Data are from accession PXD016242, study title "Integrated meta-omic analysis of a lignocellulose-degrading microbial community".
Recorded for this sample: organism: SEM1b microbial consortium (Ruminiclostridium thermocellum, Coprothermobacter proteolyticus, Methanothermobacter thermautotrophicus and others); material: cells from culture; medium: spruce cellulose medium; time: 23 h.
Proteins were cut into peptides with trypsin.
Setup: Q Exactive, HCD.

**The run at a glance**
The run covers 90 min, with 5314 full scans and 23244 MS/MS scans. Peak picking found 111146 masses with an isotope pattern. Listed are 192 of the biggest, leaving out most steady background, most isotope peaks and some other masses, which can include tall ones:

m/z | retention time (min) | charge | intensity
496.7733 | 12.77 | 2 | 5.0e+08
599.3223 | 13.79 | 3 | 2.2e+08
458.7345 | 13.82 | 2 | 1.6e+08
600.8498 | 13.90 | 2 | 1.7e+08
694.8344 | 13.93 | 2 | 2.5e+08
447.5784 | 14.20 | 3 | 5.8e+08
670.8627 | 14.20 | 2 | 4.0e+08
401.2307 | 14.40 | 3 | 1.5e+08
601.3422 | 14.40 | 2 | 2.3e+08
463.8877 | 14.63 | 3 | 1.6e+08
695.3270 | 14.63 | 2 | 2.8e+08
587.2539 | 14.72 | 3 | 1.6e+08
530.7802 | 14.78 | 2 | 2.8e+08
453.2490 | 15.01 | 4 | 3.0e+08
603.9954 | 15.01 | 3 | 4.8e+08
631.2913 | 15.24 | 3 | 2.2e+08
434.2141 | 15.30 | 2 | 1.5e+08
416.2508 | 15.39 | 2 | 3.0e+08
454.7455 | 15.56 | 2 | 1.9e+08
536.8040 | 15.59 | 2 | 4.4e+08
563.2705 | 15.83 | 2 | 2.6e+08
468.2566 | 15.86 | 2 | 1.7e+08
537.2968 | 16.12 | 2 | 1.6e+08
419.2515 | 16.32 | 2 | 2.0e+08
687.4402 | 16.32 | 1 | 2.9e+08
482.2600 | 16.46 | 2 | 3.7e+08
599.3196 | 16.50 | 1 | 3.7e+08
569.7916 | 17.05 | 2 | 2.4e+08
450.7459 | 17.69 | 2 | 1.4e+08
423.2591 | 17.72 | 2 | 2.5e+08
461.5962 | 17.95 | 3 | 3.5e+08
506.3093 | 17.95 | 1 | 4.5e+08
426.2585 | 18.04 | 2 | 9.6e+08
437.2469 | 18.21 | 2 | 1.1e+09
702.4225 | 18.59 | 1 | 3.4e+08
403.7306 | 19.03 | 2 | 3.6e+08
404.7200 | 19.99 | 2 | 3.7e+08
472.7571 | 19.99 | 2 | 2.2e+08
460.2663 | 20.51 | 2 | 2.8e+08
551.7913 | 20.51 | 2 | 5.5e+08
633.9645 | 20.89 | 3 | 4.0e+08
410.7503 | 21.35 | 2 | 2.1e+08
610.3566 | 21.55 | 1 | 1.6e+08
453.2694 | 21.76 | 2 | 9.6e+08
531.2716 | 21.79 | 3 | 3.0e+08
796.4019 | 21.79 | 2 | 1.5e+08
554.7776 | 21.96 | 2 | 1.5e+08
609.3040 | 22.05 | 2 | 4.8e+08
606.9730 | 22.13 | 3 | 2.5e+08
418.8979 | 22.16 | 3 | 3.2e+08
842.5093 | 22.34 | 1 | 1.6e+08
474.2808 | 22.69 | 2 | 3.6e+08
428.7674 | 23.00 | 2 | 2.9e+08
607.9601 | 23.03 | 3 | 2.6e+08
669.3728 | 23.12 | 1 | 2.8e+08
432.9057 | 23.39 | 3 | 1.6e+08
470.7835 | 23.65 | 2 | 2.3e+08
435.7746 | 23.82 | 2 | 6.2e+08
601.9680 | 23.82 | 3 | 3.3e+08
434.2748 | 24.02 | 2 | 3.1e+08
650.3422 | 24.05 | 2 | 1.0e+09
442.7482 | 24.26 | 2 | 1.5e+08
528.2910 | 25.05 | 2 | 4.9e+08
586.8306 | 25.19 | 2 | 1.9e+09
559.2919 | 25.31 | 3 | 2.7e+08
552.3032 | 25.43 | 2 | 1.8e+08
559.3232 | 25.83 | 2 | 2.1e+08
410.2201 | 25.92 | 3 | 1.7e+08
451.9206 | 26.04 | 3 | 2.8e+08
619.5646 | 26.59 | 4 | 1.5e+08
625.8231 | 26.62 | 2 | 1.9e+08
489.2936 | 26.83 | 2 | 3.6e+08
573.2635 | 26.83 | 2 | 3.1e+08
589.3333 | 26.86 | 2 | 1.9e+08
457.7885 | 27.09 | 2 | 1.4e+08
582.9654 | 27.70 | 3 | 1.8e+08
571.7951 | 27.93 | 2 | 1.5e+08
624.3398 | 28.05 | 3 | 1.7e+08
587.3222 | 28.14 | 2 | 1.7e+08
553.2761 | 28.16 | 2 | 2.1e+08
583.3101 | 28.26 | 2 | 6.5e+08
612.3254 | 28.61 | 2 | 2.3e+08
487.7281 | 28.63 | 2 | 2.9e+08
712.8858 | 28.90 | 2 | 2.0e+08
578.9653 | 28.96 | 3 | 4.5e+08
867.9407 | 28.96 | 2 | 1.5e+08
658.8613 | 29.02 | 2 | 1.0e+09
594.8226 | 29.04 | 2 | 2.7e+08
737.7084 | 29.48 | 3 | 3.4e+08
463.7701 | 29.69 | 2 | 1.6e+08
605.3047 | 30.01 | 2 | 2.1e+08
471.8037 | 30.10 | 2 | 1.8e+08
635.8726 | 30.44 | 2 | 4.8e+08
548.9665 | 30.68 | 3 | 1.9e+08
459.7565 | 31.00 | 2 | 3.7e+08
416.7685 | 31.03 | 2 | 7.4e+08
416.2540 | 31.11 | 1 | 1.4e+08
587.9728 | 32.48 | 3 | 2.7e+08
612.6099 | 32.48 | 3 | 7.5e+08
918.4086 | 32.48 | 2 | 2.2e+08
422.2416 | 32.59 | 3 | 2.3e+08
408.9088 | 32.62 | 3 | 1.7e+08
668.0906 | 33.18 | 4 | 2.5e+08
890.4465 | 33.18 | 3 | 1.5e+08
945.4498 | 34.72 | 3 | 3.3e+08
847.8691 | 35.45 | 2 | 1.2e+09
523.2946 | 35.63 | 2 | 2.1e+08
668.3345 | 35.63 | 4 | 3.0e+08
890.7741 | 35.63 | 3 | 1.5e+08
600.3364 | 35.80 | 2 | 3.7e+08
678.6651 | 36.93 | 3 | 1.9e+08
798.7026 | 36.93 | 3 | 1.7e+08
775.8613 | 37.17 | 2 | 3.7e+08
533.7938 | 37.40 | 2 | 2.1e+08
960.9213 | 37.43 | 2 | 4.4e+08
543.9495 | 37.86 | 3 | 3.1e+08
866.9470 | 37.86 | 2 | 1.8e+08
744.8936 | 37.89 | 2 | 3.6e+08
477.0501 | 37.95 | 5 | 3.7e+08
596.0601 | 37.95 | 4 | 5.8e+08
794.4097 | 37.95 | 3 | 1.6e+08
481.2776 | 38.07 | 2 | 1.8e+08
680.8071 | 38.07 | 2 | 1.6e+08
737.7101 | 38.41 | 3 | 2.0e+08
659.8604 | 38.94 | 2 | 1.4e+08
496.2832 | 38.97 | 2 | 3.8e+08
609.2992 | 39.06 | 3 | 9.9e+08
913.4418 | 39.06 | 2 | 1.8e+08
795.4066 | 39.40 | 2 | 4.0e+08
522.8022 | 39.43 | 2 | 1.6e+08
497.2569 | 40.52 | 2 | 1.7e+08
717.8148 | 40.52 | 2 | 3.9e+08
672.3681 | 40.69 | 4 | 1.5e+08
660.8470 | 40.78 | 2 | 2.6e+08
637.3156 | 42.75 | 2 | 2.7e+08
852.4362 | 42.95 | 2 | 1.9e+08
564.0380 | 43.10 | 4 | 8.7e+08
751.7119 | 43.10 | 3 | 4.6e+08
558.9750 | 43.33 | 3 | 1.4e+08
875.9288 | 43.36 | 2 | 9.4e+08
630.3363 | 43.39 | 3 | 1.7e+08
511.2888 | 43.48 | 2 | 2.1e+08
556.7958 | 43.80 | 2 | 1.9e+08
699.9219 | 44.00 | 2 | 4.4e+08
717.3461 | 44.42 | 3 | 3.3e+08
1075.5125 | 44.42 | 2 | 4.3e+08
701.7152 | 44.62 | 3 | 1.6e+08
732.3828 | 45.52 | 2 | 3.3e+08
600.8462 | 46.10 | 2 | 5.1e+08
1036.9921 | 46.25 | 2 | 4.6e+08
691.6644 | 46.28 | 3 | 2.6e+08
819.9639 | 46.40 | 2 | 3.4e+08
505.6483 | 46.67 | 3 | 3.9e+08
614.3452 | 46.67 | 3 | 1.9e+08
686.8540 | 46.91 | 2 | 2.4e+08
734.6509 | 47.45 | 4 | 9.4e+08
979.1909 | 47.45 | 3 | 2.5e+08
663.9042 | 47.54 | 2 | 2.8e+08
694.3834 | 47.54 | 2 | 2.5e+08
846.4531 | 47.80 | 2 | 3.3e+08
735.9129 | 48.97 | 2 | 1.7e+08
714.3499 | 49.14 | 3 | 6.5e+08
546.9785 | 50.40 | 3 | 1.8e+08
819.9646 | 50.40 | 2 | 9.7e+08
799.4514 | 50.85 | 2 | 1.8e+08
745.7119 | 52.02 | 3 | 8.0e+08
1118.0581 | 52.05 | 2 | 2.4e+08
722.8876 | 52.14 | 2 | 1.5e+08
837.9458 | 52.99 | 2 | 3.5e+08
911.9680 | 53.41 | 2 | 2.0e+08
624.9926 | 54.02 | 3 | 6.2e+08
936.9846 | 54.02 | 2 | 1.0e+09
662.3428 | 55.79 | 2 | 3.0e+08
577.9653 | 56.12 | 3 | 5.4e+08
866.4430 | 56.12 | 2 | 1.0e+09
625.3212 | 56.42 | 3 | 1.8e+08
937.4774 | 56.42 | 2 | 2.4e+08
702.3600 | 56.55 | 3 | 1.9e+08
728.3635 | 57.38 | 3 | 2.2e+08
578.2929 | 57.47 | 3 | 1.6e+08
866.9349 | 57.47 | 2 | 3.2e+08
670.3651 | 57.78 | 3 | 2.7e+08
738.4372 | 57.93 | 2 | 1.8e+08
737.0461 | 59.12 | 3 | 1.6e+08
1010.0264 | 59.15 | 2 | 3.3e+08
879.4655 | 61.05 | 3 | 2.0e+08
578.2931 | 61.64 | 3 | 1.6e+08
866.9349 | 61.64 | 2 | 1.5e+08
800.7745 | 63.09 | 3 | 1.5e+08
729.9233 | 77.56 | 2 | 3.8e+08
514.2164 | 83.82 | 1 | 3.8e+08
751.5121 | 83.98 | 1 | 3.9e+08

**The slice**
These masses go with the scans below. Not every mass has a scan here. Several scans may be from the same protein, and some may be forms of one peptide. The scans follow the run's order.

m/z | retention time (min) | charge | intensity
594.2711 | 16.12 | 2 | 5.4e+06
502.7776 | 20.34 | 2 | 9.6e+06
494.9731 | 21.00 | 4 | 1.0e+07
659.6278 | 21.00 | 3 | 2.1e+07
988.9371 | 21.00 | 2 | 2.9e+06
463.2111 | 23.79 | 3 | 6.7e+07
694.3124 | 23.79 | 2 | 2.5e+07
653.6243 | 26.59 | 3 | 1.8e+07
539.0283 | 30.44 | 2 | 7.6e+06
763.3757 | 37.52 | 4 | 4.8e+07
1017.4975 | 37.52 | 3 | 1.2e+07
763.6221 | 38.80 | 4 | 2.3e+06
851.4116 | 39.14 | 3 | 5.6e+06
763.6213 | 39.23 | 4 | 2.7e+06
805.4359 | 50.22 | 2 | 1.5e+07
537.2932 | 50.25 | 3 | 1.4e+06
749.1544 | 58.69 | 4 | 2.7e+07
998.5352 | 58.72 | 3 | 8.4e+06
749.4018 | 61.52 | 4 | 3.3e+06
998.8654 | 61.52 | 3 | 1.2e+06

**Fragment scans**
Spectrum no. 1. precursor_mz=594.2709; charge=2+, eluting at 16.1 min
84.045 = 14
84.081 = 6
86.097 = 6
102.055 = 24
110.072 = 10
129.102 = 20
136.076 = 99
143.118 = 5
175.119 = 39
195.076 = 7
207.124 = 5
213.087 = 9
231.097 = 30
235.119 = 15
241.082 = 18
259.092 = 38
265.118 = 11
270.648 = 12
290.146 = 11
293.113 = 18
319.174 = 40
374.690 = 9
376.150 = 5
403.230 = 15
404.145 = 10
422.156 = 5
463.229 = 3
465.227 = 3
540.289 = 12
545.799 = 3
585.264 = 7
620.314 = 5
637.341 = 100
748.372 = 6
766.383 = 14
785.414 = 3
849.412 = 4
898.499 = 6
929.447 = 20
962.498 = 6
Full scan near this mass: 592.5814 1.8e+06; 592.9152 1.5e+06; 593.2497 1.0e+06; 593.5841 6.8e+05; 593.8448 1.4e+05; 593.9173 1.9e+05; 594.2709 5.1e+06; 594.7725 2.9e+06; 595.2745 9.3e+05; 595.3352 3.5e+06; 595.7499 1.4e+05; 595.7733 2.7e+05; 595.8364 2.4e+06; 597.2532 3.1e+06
Peaks accounted for:
175.119: y1
290.146: y2
403.230: y3
540.289: y4
270.648: y4(2+)
637.341: y5
319.174: y5(2+)
766.383: y6
929.447: y7
465.227: y7(2+)
259.092: b2
422.156: b3
620.314: y5-NH3
748.372: y6-H2O
374.690: y6-H2O(2+)
241.082: b2-H2O
404.145: b3-H2O
102.055: a1
231.097: a2
585.264: prec-H2O(2+)
207.124: internal PH-CO
235.119: internal PH
265.118: internal EY-CO
293.113: internal EY
463.229: internal PHID
84.045: immonium E-H2O
86.097: immonium L/I
110.072: immonium H
136.076: immonium Y
Best candidate: EEYEPHIDR [near certain]

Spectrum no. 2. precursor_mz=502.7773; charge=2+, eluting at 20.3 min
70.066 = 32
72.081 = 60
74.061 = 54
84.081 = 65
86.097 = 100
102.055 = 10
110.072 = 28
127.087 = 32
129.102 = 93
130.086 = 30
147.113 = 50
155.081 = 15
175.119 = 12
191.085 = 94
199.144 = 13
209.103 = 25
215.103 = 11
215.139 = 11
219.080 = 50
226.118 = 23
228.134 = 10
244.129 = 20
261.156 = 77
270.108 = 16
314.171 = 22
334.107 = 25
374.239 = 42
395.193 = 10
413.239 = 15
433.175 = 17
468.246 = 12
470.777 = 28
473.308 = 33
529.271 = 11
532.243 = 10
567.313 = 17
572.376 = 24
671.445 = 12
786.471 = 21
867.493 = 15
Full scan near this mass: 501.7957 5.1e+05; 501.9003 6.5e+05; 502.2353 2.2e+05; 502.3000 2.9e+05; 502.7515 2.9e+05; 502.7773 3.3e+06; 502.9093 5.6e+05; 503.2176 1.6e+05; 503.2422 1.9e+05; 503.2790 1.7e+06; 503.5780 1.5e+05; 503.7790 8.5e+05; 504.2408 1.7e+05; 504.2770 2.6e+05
Peaks accounted for:
147.113: y1
261.156: y2
374.239: y3
473.308: y4
572.376: y5
671.445: y6
786.471: y7
219.080: b2
334.107: b3
433.175: b4
532.243: b5
129.102: y1-H2O
130.086: y1-NH3
244.129: y2-NH3
155.081: b2-CH4SO
270.108: b3-CH4SO
468.246: b5-CH4SO
567.313: b6-CH4SO
191.085: a2
470.777: prec-CH4SO(2+)
199.144: internal VV
215.103: internal DV
228.134: internal IN
314.171: internal DVV
413.239: internal DVVV
72.081: immonium V
84.081: immonium K-NH3
86.097: immonium L/I
Best candidate: M[+15.9949]ADVVVINK [near certain]

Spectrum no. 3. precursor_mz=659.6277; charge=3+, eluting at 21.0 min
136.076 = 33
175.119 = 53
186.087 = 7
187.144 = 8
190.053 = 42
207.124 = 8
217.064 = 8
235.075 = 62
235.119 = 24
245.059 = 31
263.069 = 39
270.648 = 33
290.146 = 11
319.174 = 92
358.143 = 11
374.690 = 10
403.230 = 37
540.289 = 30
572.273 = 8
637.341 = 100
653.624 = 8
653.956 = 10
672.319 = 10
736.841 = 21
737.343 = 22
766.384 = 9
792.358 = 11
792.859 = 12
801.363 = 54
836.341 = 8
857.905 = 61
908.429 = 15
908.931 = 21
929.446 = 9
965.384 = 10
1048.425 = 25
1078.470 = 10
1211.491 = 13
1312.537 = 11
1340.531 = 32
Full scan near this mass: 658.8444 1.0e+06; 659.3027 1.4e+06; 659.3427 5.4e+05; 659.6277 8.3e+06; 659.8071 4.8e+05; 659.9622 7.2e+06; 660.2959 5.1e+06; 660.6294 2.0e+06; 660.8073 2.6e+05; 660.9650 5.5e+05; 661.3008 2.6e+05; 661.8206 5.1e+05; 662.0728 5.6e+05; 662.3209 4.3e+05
Peaks accounted for: no ion series assigned
Best candidate: no reliable match

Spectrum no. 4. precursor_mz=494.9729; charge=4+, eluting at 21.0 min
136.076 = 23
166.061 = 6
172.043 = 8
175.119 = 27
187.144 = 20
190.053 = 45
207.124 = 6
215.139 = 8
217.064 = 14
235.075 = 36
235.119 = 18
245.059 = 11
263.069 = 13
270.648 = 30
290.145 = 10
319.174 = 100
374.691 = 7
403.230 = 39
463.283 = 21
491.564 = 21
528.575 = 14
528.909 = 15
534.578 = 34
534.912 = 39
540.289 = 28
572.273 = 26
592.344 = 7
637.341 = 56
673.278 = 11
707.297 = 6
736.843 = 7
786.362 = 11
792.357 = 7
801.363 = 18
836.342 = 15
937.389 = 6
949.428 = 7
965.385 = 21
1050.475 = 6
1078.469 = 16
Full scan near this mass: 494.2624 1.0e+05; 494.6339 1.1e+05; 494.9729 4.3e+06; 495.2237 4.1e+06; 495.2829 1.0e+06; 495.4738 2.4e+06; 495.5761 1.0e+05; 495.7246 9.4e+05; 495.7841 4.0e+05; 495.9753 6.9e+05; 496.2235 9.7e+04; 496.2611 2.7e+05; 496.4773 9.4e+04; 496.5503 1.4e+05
Peaks accounted for: no ion series assigned
Best candidate: no peptide assigned

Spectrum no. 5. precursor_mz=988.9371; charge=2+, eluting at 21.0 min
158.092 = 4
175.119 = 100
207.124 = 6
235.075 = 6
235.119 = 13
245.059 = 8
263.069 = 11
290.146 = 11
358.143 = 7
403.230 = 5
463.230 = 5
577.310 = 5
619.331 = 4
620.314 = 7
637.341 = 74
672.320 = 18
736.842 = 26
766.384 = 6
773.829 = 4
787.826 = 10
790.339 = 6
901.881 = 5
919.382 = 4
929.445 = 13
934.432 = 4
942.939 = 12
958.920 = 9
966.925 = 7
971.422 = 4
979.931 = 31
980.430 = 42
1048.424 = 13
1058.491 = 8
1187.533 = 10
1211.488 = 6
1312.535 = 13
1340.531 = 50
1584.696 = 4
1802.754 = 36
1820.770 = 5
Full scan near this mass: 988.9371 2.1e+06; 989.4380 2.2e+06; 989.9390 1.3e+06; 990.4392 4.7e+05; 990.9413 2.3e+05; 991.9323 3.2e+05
Peaks accounted for: no ion series assigned
Best candidate: unassigned

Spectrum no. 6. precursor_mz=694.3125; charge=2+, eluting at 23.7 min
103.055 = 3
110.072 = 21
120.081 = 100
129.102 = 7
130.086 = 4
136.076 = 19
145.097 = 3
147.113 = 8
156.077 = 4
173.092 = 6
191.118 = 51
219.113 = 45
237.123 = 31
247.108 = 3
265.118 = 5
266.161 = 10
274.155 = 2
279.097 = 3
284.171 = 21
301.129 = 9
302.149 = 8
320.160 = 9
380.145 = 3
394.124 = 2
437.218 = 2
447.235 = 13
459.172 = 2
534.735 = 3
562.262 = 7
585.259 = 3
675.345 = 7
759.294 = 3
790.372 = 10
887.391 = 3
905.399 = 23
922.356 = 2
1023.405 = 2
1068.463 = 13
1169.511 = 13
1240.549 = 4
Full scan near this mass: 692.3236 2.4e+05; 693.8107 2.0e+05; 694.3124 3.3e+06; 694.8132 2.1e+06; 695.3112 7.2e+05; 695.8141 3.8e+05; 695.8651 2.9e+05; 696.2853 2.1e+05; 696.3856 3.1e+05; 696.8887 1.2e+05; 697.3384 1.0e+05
Peaks accounted for:
147.113: y1
284.171: y2
447.235: y3
562.262: y4
675.345: y5
790.372: y6
905.399: y7
1068.463: y8
534.735: y8(2+)
1169.511: y9
585.259: y9(2+)
1240.549: y10
219.113: b2
320.160: b3
129.102: y1-H2O
130.086: y1-NH3
266.161: y2-H2O
887.391: y7-H2O
302.149: b3-H2O
191.118: a2
145.097: internal AT-CO
173.092: internal AT
237.123: internal TY-CO
247.108: internal TY-H2O
265.118: internal TY
279.097: internal YD
301.129: internal YH
380.145: internal TYD
394.124: internal YDD
459.172: internal DDLD
110.072: immonium H
120.081: immonium F
136.076: immonium Y
Best candidate: FATYDDLDYHK [near certain]

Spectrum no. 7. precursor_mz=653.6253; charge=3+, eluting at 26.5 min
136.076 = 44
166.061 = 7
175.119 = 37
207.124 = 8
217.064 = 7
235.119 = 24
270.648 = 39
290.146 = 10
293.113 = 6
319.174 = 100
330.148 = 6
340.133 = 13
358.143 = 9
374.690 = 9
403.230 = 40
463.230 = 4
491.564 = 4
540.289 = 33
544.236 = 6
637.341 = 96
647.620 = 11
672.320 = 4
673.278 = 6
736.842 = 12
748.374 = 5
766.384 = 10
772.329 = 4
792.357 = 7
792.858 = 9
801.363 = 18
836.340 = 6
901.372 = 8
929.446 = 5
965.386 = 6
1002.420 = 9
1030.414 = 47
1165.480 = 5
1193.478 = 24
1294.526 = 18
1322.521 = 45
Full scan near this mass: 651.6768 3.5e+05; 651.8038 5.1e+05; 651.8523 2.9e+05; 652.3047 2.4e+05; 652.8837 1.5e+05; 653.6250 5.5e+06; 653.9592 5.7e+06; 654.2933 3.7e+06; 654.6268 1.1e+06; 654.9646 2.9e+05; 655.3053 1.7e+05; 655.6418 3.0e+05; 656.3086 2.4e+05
Relative to scan 1, this peptide measures about 771.33 Da heavier. Shared peaks include that scan's y2, y3, y4, y4(2+), y5, y5(2+), y6 and y7. Moved by the same mass: scan 1's b2 to 1030.414 (b8 here), b3 to 1193.478 (b9 here).
Peaks accounted for:
175.119: y1
290.146: y2
403.230: y3
540.289: y4
270.648: y4(2+)
637.341: y5
319.174: y5(2+)
766.384: y6
929.446: y7
672.320: y10(2+)
736.842: y11(2+)
801.363: y12(2+)
358.143: b3
772.329: b6
901.372: b7
1030.414: b8
1193.478: b9
1322.521: b10
748.374: y6-H2O
374.690: y6-H2O(2+)
792.357: y12-H2O(2+)
340.133: b3-H2O
217.064: a2
330.148: a3
1002.420: a8
1165.480: a9
1294.526: a10
647.620: prec-H2O(3+)
207.124: internal PH-CO
235.119: internal PH
293.113: internal EY
463.230: internal PHID
544.236: internal EERE
136.076: immonium Y
792.858: y12-H2O(2+) 13C
Best candidate: C[+39.9949]TIEEREEYEPHIDR [likely]

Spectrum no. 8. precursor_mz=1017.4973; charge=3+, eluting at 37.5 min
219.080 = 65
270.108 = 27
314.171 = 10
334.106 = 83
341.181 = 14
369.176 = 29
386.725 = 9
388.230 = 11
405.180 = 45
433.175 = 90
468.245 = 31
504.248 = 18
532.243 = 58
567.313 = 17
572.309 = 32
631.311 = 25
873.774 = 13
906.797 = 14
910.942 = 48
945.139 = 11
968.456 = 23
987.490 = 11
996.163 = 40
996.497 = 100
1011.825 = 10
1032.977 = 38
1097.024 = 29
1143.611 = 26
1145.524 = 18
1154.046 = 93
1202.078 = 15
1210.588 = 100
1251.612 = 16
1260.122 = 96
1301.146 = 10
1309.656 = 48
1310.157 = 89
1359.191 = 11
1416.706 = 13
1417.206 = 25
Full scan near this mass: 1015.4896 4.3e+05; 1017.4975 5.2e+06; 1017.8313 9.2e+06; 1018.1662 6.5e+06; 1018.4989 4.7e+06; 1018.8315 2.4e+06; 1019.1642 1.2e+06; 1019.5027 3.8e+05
Against scan 2, the neutral mass is about 2045.93 Da heavier. Recurring here: that scan's b2, b3, b4 and b5.
Peaks accounted for:
388.230: y3
386.725: y6(2+)
1143.611: y9
572.309: y9(2+)
910.942: y15(2+)
968.456: y16(2+)
1032.977: y17(2+)
1097.024: y18(2+)
1154.046: y19(2+)
1210.588: y20(2+)
1260.122: y21(2+)
1309.656: y22(2+)
1359.191: y23(2+)
1416.706: y24(2+)
219.080: b2
334.106: b3
433.175: b4
532.243: b5
631.311: b6
1145.524: y19-NH3(2+)
1202.078: y20-NH3(2+)
1251.612: y21-NH3(2+)
1301.146: y22-NH3(2+)
270.108: b3-CH4SO
369.176: b4-CH4SO
468.245: b5-CH4SO
567.313: b6-CH4SO
405.180: a4
504.248: a5
996.163: prec-CH4SO(3+)
1011.825: prec-NH3(3+)
314.171: internal DVV
996.497: prec-CH4SO(3+) 13C
1310.157: y22(2+) 13C
1417.206: y24(2+) 13C
Best candidate: M[+15.9949]ADVVVINKEDTANFEDIEEVRENVR [near certain]

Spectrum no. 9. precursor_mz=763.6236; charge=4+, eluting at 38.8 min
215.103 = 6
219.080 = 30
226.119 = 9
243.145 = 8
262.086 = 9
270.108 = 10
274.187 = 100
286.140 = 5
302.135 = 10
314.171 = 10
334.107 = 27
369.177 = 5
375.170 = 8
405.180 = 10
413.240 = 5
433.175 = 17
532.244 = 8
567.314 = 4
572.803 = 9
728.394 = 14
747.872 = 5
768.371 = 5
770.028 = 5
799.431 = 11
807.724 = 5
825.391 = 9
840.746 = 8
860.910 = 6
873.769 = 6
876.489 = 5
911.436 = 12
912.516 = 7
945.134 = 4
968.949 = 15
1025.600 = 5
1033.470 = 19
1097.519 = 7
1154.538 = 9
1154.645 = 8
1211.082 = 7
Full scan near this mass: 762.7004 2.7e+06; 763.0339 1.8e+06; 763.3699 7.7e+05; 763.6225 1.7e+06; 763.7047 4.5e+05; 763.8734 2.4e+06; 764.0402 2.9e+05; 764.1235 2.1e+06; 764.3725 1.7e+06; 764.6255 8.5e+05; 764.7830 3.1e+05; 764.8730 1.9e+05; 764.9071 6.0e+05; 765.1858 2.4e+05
Against scan 8, this peptide measures about 1.00 Da heavier. Shared peaks include that scan's b2, b3, b4 and b5. Shifted by that mass, divided by the ion's charge: scan 8's y9(2+) to 572.803, y15(2+) to 911.436, y16(2+) to 968.949, y17(2+) to 1033.470, y18(2+) to 1097.519.
Peaks accounted for:
274.187: y2
572.803: y9(2+)
768.371: y12(2+)
825.391: y13(2+)
860.910: y14(2+)
911.436: y15(2+)
968.949: y16(2+)
1033.470: y17(2+)
1097.519: y18(2+)
1154.538: y19(2+)
770.028: y19(3+)
1211.082: y20(2+)
807.724: y20(3+)
840.746: y21(3+)
873.769: y22(3+)
945.134: y24(3+)
219.080: b2
334.107: b3
433.175: b4
532.244: b5
270.108: b3-CH4SO
369.177: b4-CH4SO
567.314: b6-CH4SO
405.180: a4
215.103: internal DV
243.145: internal NK
286.140: internal ADV
314.171: internal DVV
413.240: internal DVVV
Best candidate: M[+15.9949]ADVVVINKEDTANFEDIEEVREN[+0.9840]VR [near certain]

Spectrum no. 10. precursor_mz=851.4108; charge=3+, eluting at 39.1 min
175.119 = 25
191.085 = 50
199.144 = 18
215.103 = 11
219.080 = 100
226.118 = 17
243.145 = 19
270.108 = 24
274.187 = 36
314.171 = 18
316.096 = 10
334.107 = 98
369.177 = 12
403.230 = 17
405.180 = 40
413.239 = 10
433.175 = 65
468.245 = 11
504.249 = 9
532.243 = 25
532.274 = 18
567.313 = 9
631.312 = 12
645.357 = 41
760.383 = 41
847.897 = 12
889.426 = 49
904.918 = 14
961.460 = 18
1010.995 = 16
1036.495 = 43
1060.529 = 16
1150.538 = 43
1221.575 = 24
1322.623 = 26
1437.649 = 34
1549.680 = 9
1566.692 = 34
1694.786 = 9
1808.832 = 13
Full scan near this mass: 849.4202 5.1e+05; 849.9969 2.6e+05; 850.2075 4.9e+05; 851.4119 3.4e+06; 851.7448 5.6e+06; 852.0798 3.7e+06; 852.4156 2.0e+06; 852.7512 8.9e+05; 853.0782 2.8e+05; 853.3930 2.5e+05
Compared with scan 8, this peptide measures about 498.26 Da lighter. The peaks in common include scan 8's b2, b3, b4, b5 and b6. Moved by the same mass, divided by the ion's charge: that scan's y9 to 645.357 (y5 here), y18(2+) to 847.897 (y14(2+) here), y19(2+) to 904.918 (y15(2+) here), y20(2+) to 961.460 (y16(2+) here), y22(2+) to 1060.529 (y18(2+) here).
Peaks accounted for:
175.119: y1
274.187: y2
403.230: y3
532.274: y4
645.357: y5
760.383: y6
889.426: y7
1036.495: y8
1150.538: y9
1221.575: y10
1322.623: y11
1437.649: y12
1566.692: y13
1694.786: y14
847.897: y14(2+)
1808.832: y15
904.918: y15(2+)
961.460: y16(2+)
1060.529: y18(2+)
219.080: b2
334.107: b3
433.175: b4
532.243: b5
631.312: b6
270.108: b3-CH4SO
316.096: b3-H2O
369.177: b4-CH4SO
468.245: b5-CH4SO
567.313: b6-CH4SO
191.085: a2
405.180: a4
504.249: a5
199.144: internal VV
215.103: internal DV
243.145: internal NK
314.171: internal DVV
413.239: internal DVVV
Best candidate: M[+15.9949]ADVVVINKEDTANFEDIEEVR [near certain]

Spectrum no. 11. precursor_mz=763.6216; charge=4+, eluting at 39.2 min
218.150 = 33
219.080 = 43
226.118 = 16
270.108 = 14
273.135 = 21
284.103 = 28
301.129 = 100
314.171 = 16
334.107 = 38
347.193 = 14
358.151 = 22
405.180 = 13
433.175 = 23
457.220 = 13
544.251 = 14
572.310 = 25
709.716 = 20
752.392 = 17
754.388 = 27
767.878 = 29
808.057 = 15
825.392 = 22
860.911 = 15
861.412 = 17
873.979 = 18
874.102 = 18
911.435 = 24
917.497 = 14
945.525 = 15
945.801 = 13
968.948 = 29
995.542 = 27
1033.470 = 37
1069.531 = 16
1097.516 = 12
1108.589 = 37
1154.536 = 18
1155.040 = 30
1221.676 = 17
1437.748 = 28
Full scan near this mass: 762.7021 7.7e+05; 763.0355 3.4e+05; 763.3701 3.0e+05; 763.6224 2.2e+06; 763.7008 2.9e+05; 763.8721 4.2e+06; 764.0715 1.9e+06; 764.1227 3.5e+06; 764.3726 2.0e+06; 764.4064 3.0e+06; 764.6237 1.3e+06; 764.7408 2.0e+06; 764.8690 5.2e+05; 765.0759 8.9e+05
The same precursor as scan 9 and at about the same time. A modification may sit on another residue here, which would move the fragments between the two sites. Shared peaks include that scan's b4, y13(2+), y14(2+), y15(2+), y16(2+), y17(2+), y18(2+) and y19(2+).
Peaks accounted for:
572.310: y9(2+)
767.878: y12(2+)
825.392: y13(2+)
860.911: y14(2+)
911.435: y15(2+)
968.948: y16(2+)
1033.470: y17(2+)
1097.516: y18(2+)
1154.536: y19(2+)
219.080: b2
334.107: b3
433.175: b4
270.108: b3-CH4SO
405.180: a4
314.171: internal DVV
861.412: y14(2+) 13C
1155.040: y19(2+) 13C
Best candidate: M[+15.9949]ADVVVINKEDTAN[+0.9840]FEDIEEVRENVR [very likely]

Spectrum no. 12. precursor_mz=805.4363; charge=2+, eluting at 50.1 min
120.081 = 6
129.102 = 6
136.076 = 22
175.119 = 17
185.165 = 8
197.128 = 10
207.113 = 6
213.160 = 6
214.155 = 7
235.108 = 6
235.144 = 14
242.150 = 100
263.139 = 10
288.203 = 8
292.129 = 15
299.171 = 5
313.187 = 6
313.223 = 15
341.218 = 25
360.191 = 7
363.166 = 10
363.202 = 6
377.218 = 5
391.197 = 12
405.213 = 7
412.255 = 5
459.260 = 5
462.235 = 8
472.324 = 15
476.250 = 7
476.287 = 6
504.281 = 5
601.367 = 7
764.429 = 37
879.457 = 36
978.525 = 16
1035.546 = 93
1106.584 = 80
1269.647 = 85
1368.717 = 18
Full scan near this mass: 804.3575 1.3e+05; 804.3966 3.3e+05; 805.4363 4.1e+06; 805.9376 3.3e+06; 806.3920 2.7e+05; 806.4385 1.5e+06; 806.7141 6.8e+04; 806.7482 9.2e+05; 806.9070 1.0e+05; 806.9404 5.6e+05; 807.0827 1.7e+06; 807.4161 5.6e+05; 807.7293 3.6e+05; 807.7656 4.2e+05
Peaks accounted for:
175.119: y1
288.203: y2
472.324: y4
601.367: y5
764.429: y6
879.457: y7
978.525: y8
1035.546: y9
1106.584: y10
1269.647: y11
1368.717: y12
242.150: b3
341.218: b4
504.281: b5
214.155: a3
313.223: a4
476.287: a5
185.165: internal IV-CO
207.113: internal YA-CO
213.160: internal IV
235.108: internal YA
235.144: internal VY-CO
263.139: internal VY
292.129: internal YAG
391.197: internal VYAG
136.076: immonium Y
Best candidate: GAIVYAGVDYEAILR [near certain]

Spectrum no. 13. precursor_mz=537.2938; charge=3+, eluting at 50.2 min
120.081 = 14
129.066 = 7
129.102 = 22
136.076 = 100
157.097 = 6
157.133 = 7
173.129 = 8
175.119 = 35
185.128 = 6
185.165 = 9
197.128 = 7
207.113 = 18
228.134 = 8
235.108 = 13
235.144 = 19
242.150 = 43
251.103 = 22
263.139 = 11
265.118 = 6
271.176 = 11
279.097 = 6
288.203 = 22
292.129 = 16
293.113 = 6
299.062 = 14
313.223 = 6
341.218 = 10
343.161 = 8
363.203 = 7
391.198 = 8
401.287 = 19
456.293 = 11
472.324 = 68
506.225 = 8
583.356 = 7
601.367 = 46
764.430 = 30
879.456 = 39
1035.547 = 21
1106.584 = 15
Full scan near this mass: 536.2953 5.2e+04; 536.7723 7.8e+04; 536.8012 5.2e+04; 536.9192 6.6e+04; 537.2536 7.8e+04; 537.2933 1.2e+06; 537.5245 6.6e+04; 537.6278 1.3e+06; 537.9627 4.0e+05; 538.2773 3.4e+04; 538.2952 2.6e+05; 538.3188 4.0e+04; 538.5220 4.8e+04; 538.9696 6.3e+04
Same neutral mass as scan 12, at another charge and at about the same time. Shared peaks include scan 12's y1, y2, y4, y5, y6, y7, y9 and y10.
Peaks accounted for:
175.119: y1
288.203: y2
401.287: y3
472.324: y4
601.367: y5
764.430: y6
879.456: y7
1035.547: y9
1106.584: y10
129.066: b2
242.150: b3
341.218: b4
271.176: y2-NH3
583.356: y5-H2O
313.223: a4
129.102: internal GV-CO
157.097: internal GV
157.133: internal AI-CO
185.128: internal AI
207.113: internal YA-CO
228.134: internal AGV
235.108: internal YA
235.144: internal VY-CO
251.103: internal DY-CO
263.139: internal VY
265.118: internal YE-CO
279.097: internal DY
292.129: internal YAG
293.113: internal YE
343.161: internal AGVD
391.198: internal VYAG
136.076: immonium Y
Best candidate: GAIVYAGVDYEAILR [near certain]

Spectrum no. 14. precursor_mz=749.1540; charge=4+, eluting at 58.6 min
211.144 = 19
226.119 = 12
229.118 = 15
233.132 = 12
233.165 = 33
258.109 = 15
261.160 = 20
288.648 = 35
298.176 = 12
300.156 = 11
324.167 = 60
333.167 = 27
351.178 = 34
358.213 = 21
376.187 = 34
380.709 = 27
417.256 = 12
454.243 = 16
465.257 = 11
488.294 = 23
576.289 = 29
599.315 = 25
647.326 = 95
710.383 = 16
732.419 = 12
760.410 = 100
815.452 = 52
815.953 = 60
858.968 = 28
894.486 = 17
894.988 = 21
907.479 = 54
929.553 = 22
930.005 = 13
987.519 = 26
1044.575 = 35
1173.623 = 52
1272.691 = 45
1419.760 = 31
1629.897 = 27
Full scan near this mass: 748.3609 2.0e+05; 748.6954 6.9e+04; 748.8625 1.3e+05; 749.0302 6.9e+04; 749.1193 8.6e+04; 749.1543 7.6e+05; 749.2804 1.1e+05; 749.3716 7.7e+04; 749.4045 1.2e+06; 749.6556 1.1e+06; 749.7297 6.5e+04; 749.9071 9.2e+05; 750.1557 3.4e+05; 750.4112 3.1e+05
Peaks accounted for:
417.256: y3
488.294: y4
929.553: y8
1044.575: y9
1173.623: y10
1272.691: y11
1419.760: y12
710.383: y12(2+)
1629.897: y14
815.452: y14(2+)
858.968: y15(2+)
894.486: y16(2+)
930.005: y17(2+)
987.519: y18(2+)
351.178: b3
576.289: b5
288.648: b5(2+)
647.326: b6
324.167: b6(2+)
760.410: b7
380.709: b7(2+)
907.479: b8
454.243: b8(2+)
333.167: b3-H2O
732.419: a7
211.144: internal PL
226.119: internal PQ
229.118: internal ID
233.165: internal IF-CO
258.109: internal DAA
261.160: internal IF
298.176: internal SPL
300.156: internal IDA
358.213: internal PLF
376.187: internal FID
815.953: y14(2+) 13C
894.988: y16(2+) 13C
Best candidate: HVNPQAIFIDAASPLFVEDISQIANKR [near certain]

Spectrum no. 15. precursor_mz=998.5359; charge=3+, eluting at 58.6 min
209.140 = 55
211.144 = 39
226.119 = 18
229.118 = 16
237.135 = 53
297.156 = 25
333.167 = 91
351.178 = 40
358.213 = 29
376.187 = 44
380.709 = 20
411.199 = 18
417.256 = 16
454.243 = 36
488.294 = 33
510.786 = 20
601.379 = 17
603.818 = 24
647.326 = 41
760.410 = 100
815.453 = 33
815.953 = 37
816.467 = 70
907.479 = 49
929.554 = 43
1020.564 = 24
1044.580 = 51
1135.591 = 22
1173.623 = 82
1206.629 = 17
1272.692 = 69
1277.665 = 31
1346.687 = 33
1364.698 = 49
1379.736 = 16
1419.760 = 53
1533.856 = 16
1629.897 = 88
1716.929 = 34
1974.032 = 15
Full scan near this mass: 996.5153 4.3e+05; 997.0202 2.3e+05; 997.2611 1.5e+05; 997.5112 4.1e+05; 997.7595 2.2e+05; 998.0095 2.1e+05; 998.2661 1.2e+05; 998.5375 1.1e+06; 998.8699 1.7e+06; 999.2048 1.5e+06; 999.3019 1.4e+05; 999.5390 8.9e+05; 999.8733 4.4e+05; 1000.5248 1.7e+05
The same neutral mass as scan 14, in a different charge state and at about the same time. The peaks in common include scan 14's y4, y8, y9, y10, y11, y12, y14 and y14(2+).
Peaks accounted for:
417.256: y3
488.294: y4
601.379: y5
816.467: y7
929.554: y8
1044.580: y9
1173.623: y10
1272.692: y11
1419.760: y12
1629.897: y14
815.453: y14(2+)
1716.929: y15
1974.032: y18
237.135: b2
351.178: b3
647.326: b6
760.410: b7
380.709: b7(2+)
907.479: b8
454.243: b8(2+)
1020.564: b9
510.786: b9(2+)
1135.591: b10
1206.629: b11
603.818: b11(2+)
1277.665: b12
1364.698: b13
333.167: b3-H2O
1346.687: b13-H2O
209.140: a2
211.144: internal PL
226.119: internal PQ
229.118: internal ID
297.156: internal PQA
358.213: internal PLF
376.187: internal FID
411.199: internal NPQA
815.953: y14(2+) 13C
Best candidate: HVNPQAIFIDAASPLFVEDISQIANKR [near certain]

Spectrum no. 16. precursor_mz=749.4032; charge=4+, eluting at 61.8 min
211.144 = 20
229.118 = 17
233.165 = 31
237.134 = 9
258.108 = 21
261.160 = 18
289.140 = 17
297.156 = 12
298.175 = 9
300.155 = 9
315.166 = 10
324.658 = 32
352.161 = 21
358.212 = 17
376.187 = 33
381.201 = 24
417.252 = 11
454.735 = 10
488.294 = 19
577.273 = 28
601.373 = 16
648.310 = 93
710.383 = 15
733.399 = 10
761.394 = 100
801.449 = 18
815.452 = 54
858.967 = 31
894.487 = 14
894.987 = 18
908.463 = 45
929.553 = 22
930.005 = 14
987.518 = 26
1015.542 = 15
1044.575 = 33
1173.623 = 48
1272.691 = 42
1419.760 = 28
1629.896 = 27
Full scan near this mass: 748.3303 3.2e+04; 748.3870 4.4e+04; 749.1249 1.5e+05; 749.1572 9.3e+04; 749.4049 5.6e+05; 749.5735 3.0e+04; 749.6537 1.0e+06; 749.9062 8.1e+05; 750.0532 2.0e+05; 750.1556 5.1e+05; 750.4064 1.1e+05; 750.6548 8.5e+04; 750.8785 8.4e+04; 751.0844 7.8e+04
Compared with scan 14, this peptide measures about 1.00 Da heavier. The peaks in common include scan 14's y12, y12(2+), y14, y14(2+), y15(2+), y16(2+), y17(2+) and y18(2+). Shifted by that mass, divided by the ion's charge: that scan's b5 to 577.273, b5(2+) to 289.140, b6 to 648.310, b6(2+) to 324.658, b7 to 761.394.
Peaks accounted for:
417.252: y3
488.294: y4
601.373: y5
929.553: y8
1044.575: y9
1173.623: y10
1272.691: y11
1419.760: y12
710.383: y12(2+)
1629.896: y14
815.452: y14(2+)
858.967: y15(2+)
894.487: y16(2+)
930.005: y17(2+)
987.518: y18(2+)
237.134: b2
352.161: b3
577.273: b5
289.140: b5(2+)
648.310: b6
324.658: b6(2+)
761.394: b7
381.201: b7(2+)
908.463: b8
454.735: b8(2+)
733.399: a7
211.144: internal PL
229.118: internal ID
233.165: internal IF-CO
258.108: internal DAA
261.160: internal IF
297.156: internal PQA
298.175: internal SPL
300.155: internal IDA
358.212: internal PLF
376.187: internal FID
894.987: y16(2+) 13C
Best candidate: HVN[+0.9840]PQAIFIDAASPLFVEDISQIANKR [very likely]

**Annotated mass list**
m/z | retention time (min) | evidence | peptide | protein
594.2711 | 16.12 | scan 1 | EEYEPHIDR | CobW/HypB/UreG nucleotide-binding domain-containing protein (B5Y9F3)
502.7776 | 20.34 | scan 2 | M[+15.9949]ADVVVINK | CobW/HypB/UreG nucleotide-binding domain-containing protein (B5Y9F3)
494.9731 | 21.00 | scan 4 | not assigned | -
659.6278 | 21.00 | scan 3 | not assigned | -
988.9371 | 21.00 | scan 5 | not assigned | -
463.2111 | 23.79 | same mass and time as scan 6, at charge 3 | FATYDDLDYHK | CobW/HypB/UreG nucleotide-binding domain-containing protein (B5Y9F3)
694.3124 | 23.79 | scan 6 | FATYDDLDYHK | CobW/HypB/UreG nucleotide-binding domain-containing protein (B5Y9F3)
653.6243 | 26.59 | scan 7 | C[+39.9949]TIEEREEYEPHIDR (uncertain) | CobW/HypB/UreG nucleotide-binding domain-containing protein (B5Y9F3), if the peptide is right
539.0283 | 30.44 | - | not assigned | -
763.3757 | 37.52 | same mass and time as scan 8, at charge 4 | M[+15.9949]ADVVVINKEDTANFEDIEEVRENVR | CobW/HypB/UreG nucleotide-binding domain-containing protein (B5Y9F3)
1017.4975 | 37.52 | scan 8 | M[+15.9949]ADVVVINKEDTANFEDIEEVRENVR | CobW/HypB/UreG nucleotide-binding domain-containing protein (B5Y9F3)
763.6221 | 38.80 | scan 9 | M[+15.9949]ADVVVINKEDTANFEDIEEVREN[+0.9840]VR | CobW/HypB/UreG nucleotide-binding domain-containing protein (B5Y9F3)
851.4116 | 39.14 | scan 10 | M[+15.9949]ADVVVINKEDTANFEDIEEVR | CobW/HypB/UreG nucleotide-binding domain-containing protein (B5Y9F3)
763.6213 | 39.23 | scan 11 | M[+15.9949]ADVVVINKEDTAN[+0.9840]FEDIEEVRENVR | CobW/HypB/UreG nucleotide-binding domain-containing protein (B5Y9F3)
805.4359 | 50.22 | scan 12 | GAIVYAGVDYEAILR | CobW/HypB/UreG nucleotide-binding domain-containing protein (B5Y9F3)
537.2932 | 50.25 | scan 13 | GAIVYAGVDYEAILR | CobW/HypB/UreG nucleotide-binding domain-containing protein (B5Y9F3)
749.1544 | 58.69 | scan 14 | HVNPQAIFIDAASPLFVEDISQIANKR | CobW/HypB/UreG nucleotide-binding domain-containing protein (B5Y9F3)
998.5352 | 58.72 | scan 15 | HVNPQAIFIDAASPLFVEDISQIANKR | CobW/HypB/UreG nucleotide-binding domain-containing protein (B5Y9F3)
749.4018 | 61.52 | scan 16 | HVN[+0.9840]PQAIFIDAASPLFVEDISQIANKR | CobW/HypB/UreG nucleotide-binding domain-containing protein (B5Y9F3)
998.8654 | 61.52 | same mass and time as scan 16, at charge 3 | HVN[+0.9840]PQAIFIDAASPLFVEDISQIANKR | CobW/HypB/UreG nucleotide-binding domain-containing protein (B5Y9F3)

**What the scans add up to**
- Scans 1, 2, 6, 8, 9, 10, 11, 12, 13, 14, 15 and 16: 7 peptides of CobW/HypB/UreG nucleotide-binding domain-containing protein (COPRO5265_1089, B5Y9F3, Coprothermobacter proteolyticus). These scans cover residues 171-181, 188-211 and 261-313 of its 438 residues. Scan 7 may belong here too.